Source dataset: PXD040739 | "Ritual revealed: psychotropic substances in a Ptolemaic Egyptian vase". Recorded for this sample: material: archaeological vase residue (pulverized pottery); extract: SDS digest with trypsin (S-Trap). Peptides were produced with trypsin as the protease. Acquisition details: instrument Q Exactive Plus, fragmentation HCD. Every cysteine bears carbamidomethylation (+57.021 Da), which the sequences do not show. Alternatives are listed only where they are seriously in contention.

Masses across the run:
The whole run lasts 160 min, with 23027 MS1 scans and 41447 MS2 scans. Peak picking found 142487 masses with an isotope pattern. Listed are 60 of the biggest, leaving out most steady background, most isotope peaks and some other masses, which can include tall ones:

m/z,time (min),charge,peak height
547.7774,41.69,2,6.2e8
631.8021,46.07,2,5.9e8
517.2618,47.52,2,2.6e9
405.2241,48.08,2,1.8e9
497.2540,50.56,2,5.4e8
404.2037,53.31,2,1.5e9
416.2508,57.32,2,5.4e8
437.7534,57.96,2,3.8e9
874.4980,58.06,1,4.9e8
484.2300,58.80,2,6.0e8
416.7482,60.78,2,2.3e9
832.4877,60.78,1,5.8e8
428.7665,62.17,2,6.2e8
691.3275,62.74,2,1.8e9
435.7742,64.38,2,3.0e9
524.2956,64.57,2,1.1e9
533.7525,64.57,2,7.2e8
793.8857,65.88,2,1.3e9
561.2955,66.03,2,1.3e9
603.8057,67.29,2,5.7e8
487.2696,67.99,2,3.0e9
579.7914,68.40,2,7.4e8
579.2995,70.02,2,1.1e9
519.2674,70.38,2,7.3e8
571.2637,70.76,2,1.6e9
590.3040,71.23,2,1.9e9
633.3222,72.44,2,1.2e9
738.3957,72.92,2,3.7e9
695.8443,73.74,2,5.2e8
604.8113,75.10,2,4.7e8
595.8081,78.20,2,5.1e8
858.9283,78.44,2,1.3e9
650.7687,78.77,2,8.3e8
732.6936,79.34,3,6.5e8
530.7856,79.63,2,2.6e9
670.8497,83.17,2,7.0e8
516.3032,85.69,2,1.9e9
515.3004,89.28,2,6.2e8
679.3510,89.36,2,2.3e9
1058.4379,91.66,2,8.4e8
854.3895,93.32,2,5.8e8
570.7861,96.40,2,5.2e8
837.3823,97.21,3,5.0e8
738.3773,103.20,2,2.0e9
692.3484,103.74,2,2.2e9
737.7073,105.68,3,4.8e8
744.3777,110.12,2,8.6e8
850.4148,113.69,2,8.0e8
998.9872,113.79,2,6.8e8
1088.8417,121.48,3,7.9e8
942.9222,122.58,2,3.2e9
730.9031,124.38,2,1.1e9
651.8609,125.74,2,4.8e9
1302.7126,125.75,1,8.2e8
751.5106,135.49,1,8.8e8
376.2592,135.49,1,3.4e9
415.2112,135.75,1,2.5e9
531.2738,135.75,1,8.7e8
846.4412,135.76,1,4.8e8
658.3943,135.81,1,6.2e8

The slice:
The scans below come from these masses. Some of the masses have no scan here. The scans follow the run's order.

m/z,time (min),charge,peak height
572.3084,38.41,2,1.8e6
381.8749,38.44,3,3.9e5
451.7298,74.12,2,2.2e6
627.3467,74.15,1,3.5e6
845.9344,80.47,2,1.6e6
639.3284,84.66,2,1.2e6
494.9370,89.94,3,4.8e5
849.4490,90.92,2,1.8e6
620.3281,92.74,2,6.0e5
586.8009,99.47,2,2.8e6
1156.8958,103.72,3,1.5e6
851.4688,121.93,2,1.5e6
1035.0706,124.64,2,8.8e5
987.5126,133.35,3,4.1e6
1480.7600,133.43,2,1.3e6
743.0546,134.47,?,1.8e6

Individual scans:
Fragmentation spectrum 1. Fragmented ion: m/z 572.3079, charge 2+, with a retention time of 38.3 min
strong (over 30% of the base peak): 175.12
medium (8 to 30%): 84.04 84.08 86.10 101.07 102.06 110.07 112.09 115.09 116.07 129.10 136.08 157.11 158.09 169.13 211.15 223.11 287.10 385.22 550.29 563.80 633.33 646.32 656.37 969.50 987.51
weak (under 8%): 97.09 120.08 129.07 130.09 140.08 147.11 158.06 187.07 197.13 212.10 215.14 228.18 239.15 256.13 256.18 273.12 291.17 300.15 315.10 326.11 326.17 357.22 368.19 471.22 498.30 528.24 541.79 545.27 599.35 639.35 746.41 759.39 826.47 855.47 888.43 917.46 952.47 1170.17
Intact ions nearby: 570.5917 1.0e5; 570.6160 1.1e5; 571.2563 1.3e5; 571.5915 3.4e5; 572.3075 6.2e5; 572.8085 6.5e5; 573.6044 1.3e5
Labelled peaks: 175.12 = y1; 545.27 = y5; 646.32 = y6; 759.39 = y7; 888.43 = y8; 987.51 = y9; 256.18 = b2; 385.22 = b3; 498.30 = b4; 599.35 = b5; 656.37 = b6; 969.50 = b9; 157.11 = y1-H2O; 158.09 = y1-NH3; 273.12 = y2-NH3; 471.22 = y4-NH3; 528.24 = y5-NH3; 239.15 = b2-NH3; 368.19 = b3-NH3; 291.17 = b5-H2O++; 639.35 = b6-NH3; 952.47 = b9-NH3; 228.18 = a2; 357.22 = a3; 563.80 = precursor-NH3++; 197.13 = internal IT-H2O; 215.14 = internal IT; 256.13 = internal TGP; 84.04 = immonium E-H2O; 86.10 = immonium L/I; 102.06 = immonium E; 112.09 = immonium R-NH3
Leading candidate: RVEITGPTDR
Match confidence: secure

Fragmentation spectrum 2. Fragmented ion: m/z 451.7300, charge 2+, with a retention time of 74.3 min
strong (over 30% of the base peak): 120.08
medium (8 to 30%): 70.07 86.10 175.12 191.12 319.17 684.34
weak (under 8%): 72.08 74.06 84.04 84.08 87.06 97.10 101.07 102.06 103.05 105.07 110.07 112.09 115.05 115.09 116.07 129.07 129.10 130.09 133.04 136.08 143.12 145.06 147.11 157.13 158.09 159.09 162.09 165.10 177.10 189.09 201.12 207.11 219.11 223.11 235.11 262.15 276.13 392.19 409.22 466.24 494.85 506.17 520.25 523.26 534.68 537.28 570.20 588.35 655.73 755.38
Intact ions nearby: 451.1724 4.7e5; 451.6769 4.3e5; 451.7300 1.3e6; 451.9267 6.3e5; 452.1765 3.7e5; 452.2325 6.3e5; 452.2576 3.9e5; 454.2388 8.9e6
Labelled peaks: 175.12 = y1; 409.22 = y3; 537.28 = y4; 684.34 = y5; 755.38 = y6; 219.11 = b2; 158.09 = y1-NH3; 392.19 = y3-NH3; 520.25 = y4-NH3; 191.12 = a2; 207.11 = internal YA-CO; 235.11 = internal YA; 276.13 = internal FQ; 84.04 = immonium Q-NH3; 101.07 = immonium Q; 112.09 = immonium R-NH3; 120.08 = immonium F; 136.08 = immonium Y
Leading candidate: FAFQYAR
Match confidence: probable

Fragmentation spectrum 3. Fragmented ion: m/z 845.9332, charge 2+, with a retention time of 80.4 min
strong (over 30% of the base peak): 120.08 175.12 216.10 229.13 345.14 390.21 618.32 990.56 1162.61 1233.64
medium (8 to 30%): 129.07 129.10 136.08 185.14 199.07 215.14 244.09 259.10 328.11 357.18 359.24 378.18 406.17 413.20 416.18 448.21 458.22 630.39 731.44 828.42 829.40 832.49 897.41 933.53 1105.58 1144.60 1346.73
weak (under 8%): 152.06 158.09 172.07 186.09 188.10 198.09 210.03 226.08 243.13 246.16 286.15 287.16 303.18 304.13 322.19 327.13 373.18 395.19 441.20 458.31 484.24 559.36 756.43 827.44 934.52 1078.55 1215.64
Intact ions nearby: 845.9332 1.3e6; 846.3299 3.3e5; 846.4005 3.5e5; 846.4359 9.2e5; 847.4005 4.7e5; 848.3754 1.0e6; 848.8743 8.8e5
Labelled peaks: 175.12 = y1; 246.16 = y2; 359.24 = y3; 458.31 = y4; 559.36 = y5; 630.39 = y6; 731.44 = y7; 832.49 = y8; 933.53 = y9; 990.56 = y10; 1105.58 = y11; 1162.61 = y12; 1233.64 = y13; 1346.73 = y14; 216.10 = b2; 345.14 = b3; 458.22 = b4; 158.09 = y1-NH3; 229.13 = y2-NH3; 1144.60 = y12-H2O; 1215.64 = y13-H2O; 198.09 = b2-H2O; 199.07 = b2-NH3; 327.13 = b3-H2O; 328.11 = b3-NH3; 441.20 = b4-NH3; 188.10 = a2; 129.07 = internal AG; 215.14 = internal EL-CO; 226.08 = internal NE-H2O; 243.13 = internal EL; 244.09 = internal NE; 357.18 = internal NEL
Leading candidate: TNELAGDGTTTATVLAR
Match confidence: secure

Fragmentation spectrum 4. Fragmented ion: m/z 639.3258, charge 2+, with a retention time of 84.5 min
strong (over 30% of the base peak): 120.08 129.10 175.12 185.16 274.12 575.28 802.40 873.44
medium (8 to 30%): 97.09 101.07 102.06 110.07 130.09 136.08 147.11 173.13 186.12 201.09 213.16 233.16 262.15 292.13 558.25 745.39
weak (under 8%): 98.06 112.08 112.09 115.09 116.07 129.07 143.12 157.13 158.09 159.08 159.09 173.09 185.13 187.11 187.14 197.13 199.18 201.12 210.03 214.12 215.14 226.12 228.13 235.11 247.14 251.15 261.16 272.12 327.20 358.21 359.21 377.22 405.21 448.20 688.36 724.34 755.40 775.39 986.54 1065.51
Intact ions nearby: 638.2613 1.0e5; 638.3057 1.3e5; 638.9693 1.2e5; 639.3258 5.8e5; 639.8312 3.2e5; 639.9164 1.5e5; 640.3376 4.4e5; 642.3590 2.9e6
Labelled peaks: 147.11 = y1; 261.16 = y2; 405.21 = y4; 228.13 = b2; 873.44 = b7; 129.10 = y1-H2O; 130.09 = y1-NH3; 101.07 = a1; 112.09 = immonium R-NH3; 120.08 = immonium F
Leading candidate: QVNMRFPSGNK
Match confidence: outside chance
Also possible: KAYLDPGGAMPR with an M+2 precursor [outside chance]
More than one sequence is compatible with the scan.

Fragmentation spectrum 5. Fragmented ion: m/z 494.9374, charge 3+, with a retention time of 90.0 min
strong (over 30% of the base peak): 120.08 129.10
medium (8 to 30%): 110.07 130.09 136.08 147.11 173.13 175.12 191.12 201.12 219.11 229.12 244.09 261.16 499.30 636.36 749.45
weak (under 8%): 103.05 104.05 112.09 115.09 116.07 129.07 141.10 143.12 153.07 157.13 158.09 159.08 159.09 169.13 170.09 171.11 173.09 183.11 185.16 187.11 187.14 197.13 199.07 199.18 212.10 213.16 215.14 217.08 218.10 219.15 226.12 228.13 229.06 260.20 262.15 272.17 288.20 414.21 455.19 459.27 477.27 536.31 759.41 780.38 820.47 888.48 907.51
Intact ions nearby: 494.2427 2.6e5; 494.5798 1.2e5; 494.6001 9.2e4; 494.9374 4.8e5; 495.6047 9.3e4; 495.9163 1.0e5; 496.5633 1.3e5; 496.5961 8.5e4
Labelled peaks: 175.12 = y1; 288.20 = y2; 499.30 = y4; 636.36 = y5; 820.47 = y7; 907.51 = y8; 219.11 = b2; 158.09 = y1-NH3; 191.12 = a2; 262.15 = a3; 129.07 = internal AG; 159.08 = internal SA; 173.13 = internal IS-CO; 183.11 = internal IS-H2O; 201.12 = internal IS; 212.10 = internal PN; 228.13 = internal NI; 229.12 = internal DI; 244.09 = internal AGD; 110.07 = immonium H; 112.09 = immonium R-NH3; 120.08 = immonium F
Leading candidate: FAAGDISAIHPNIR with an M+1 precursor
Match confidence: secure

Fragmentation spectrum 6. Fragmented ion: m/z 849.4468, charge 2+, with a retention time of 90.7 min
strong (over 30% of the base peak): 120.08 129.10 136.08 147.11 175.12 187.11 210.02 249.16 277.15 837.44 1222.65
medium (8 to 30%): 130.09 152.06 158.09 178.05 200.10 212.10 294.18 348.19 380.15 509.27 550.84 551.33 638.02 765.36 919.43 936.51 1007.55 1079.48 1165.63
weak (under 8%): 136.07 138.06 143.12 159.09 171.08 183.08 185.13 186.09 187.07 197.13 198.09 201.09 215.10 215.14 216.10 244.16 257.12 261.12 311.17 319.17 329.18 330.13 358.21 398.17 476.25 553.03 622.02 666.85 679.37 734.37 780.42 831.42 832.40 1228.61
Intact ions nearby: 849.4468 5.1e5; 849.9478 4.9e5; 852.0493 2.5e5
Labelled peaks: 147.11 = y1; 294.18 = y2; 509.27 = y4; 679.37 = y6; 780.42 = y7; 837.44 = y8; 936.51 = y9; 1007.55 = y10; 1165.63 = y12; 1222.65 = y13; 277.15 = b2; 348.19 = b3; 476.25 = b4; 129.10 = y1-H2O; 130.09 = y1-NH3; 666.85 = y14-H2O++; 249.16 = a2; 158.09 = internal QG-CO; 185.13 = internal LA; 186.09 = internal QG; 198.09 = internal NT-H2O; 200.10 = internal AQ; 216.10 = internal NT; 311.17 = internal LNT-H2O; 329.18 = internal LNT; 120.08 = immonium F; 136.08 = immonium Y
Leading candidate: YLAQGGTAVGTGLNTFK
Match confidence: secure

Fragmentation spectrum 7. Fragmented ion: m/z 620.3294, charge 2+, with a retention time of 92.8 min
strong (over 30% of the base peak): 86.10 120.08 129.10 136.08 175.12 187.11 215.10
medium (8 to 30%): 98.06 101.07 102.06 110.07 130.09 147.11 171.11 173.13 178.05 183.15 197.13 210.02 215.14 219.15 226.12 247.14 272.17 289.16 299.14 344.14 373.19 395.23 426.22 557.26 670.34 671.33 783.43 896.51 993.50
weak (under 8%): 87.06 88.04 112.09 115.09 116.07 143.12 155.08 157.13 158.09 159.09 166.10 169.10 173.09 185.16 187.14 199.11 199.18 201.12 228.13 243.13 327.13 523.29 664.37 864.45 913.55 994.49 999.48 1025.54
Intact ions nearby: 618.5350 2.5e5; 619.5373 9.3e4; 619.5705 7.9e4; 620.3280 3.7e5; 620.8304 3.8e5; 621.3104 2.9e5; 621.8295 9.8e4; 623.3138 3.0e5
Labelled peaks: 175.12 = y1; 289.16 = y2; 426.22 = y3; 557.26 = y4; 670.34 = y5; 783.43 = y6; 896.51 = y7; 215.10 = b2; 344.14 = b3; 158.09 = y1-NH3; 88.04 = a1; 187.11 = a2; 86.10 = immonium L/I; 87.06 = immonium N; 102.06 = immonium E; 110.07 = immonium H; 112.09 = immonium R-NH3
Leading candidate: DVELLLMHNR
Match confidence: secure

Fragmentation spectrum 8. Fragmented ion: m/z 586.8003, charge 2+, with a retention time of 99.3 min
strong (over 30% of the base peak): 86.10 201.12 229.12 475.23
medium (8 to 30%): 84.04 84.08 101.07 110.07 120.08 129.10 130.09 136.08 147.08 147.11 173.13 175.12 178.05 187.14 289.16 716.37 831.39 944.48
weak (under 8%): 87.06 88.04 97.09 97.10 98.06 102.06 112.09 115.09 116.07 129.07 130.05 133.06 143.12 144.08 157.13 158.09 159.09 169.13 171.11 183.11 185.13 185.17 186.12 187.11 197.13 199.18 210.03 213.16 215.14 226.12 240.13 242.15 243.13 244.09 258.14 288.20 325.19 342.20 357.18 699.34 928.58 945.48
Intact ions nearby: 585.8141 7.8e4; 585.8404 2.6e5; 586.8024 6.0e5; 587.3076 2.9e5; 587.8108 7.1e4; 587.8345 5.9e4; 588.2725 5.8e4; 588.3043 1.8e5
Labelled peaks: 175.12 = y1; 289.16 = y3; 475.23 = y5; 716.37 = y7; 831.39 = y8; 944.48 = y9; 229.12 = b2; 342.20 = b3; 158.09 = y1-NH3; 699.34 = y7-NH3; 88.04 = a1; 201.12 = a2; 143.12 = internal IG-CO; 171.11 = internal IG; 242.15 = internal QI; 244.09 = internal DQ; 357.18 = internal LDQ; 84.04 = immonium E-H2O; 86.10 = immonium L/I; 101.07 = immonium Q; 102.06 = immonium E; 112.09 = immonium R-NH3
Leading candidate: DLLDQIGEGGR
Match confidence: secure

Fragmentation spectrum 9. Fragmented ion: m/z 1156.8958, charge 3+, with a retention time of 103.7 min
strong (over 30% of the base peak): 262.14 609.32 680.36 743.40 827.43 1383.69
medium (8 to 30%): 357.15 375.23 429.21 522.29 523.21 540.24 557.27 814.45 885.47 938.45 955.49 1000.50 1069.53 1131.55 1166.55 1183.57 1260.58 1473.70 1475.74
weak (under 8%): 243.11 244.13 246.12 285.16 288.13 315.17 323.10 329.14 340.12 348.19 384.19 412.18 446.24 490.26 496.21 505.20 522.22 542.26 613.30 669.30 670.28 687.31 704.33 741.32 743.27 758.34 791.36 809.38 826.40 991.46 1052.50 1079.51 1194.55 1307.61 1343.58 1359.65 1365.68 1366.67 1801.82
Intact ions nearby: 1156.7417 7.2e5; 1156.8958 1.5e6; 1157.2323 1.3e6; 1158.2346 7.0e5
Labelled peaks: 490.26 = y4; 743.40 = y7; 814.45 = y8; 885.47 = y9; 1000.50 = y10; 1131.55 = y11; 1260.58 = y12; 1359.65 = y13; 1473.70 = y14; 315.17 = y6-NH3++; 557.27 = y11-H2O++; 246.12 = b4-H2O++; 285.16 = internal GQV
Leading candidate: KNHEEEMNALRGQVGGEINVEMDAAPGVDLSR with an M+3 precursor
Match confidence: favoured
Also possible: KN[Deamidated]HEEEMNALRGQVGGEINVEMDAAPGVDLSR with an M+2 precursor [outside chance]
Deamidation and a 13C precursor both add about 1 Da.

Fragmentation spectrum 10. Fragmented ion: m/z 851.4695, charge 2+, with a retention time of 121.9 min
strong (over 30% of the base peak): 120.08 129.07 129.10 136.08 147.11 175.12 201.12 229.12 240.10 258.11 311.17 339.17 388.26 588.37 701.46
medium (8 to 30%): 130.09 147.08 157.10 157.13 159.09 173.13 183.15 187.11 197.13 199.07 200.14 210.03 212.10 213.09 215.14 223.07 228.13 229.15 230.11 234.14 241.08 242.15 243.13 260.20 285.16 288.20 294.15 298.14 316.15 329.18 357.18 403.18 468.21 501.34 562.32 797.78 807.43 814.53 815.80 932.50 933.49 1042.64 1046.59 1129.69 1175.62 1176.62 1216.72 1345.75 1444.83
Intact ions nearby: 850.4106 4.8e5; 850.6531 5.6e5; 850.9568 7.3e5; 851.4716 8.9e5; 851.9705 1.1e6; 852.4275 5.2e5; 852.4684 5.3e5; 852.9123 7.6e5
Labelled peaks: 147.11 = y1; 260.20 = y2; 388.26 = y4; 501.34 = y5; 588.37 = y6; 701.46 = y7; 814.53 = y8; 1042.64 = y10; 1129.69 = y11; 1216.72 = y12; 1345.75 = y13; 1444.83 = y14; 258.11 = b2; 357.18 = b3; 129.10 = y1-H2O; 130.09 = y1-NH3; 240.10 = b2-H2O; 241.08 = b2-NH3; 339.17 = b3-H2O; 468.21 = b4-H2O; 230.11 = a2; 329.18 = a3; 129.07 = internal GA; 173.13 = internal LS-CO; 200.14 = internal QV-CO; 201.12 = internal LS; 228.13 = internal QV; 229.12 = internal VE; 242.15 = internal IGA; 298.14 = internal VES-H2O; 316.15 = internal VES; 403.18 = internal VESS
Leading candidate: EQVESSDLILSIGAIK
Match confidence: secure

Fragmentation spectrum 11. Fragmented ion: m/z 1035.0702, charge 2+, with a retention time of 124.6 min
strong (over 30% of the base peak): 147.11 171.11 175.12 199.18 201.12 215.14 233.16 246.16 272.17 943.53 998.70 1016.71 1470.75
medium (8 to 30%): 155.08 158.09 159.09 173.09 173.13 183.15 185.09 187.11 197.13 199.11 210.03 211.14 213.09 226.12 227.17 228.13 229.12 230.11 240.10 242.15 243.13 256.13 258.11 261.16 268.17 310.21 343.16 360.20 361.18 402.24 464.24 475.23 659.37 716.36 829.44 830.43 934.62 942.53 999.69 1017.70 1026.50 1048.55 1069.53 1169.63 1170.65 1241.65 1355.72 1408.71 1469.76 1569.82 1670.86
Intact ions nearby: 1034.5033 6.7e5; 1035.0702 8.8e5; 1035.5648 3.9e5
Labelled peaks: 175.12 = y1; 246.16 = y2; 360.20 = y3; 475.23 = y4; 716.36 = y6; 829.44 = y7; 942.53 = y8; 1170.65 = y10; 1355.72 = y12; 1470.75 = y13; 1569.82 = y14; 1670.86 = y15; 227.17 = b2; 158.09 = y1-NH3; 310.21 = b3-H2O; 199.18 = a2; 343.16 = internal IDN; 943.53 = y8 M+1
Leading candidate: ILTATVDNAN[Deamidated]ILLQIDNAR
Match confidence: favoured

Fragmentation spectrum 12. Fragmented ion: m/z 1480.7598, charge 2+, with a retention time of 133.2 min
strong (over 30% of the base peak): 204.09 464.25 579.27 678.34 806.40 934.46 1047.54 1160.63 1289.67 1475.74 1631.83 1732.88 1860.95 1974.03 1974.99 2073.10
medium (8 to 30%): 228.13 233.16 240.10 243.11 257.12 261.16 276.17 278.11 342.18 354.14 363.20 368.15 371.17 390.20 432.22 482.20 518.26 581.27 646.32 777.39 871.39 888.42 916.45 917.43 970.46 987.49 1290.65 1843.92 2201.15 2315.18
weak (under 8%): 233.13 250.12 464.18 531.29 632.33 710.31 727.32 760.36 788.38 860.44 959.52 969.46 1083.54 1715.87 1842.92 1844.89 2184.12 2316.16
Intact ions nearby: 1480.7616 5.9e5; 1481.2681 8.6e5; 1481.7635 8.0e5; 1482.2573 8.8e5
Labelled peaks: 276.17 = y2; 363.20 = y3; 464.25 = y4; 579.27 = y5; 678.34 = y6; 806.40 = y7; 934.46 = y8; 1047.54 = y9; 1160.63 = y10; 1289.67 = y11; 1475.74 = y12; 1631.83 = y13; 1732.88 = y14; 1860.95 = y15; 1974.03 = y16; 2073.10 = y17; 2201.15 = y18; 2315.18 = y19; 261.16 = b2; 390.20 = b3; 518.26 = b4; 646.32 = b5; 760.36 = b6; 888.42 = b7; 987.49 = b8; 788.38 = y7-H2O; 916.45 = y8-H2O; 917.43 = y8-NH3; 1715.87 = y14-NH3; 1842.92 = y15-H2O; 1843.92 = y15-NH3; 2184.12 = y18-NH3; 871.39 = b7-NH3; 970.46 = b8-NH3; 1083.54 = b9-NH3; 1290.65 = b21-H2O++; 233.16 = a2; 228.13 = internal QV; 243.11 = internal QN; 257.12 = internal QQ; 342.18 = internal NQV; 371.17 = internal QQN
Leading candidate: FLEQQNQVLQTK[Formyl]WELLQQVDTSTR
Match confidence: probable

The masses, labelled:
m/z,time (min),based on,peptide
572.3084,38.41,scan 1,RVEITGPTDR
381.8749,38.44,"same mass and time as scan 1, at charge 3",RVEITGPTDR
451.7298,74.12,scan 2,FAFQYAR
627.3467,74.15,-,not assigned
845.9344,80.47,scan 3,TNELAGDGTTTATVLAR
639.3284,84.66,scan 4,QVNMRFPSGNK (only a guess)
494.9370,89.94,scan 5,FAAGDISAIHPNIR with an M+1 precursor
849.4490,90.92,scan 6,YLAQGGTAVGTGLNTFK
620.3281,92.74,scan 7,DVELLLMHNR
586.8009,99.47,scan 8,DLLDQIGEGGR
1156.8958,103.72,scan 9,KNHEEEMNALRGQVGGEINVEMDAAPGVDLSR with an M+3 precursor (uncertain)
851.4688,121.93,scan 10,EQVESSDLILSIGAIK
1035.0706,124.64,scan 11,ILTATVDNAN[Deamidated]ILLQIDNAR (uncertain)
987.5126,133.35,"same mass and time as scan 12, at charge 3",FLEQQNQVLQTK[Formyl]WELLQQVDTSTR
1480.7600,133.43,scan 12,FLEQQNQVLQTK[Formyl]WELLQQVDTSTR
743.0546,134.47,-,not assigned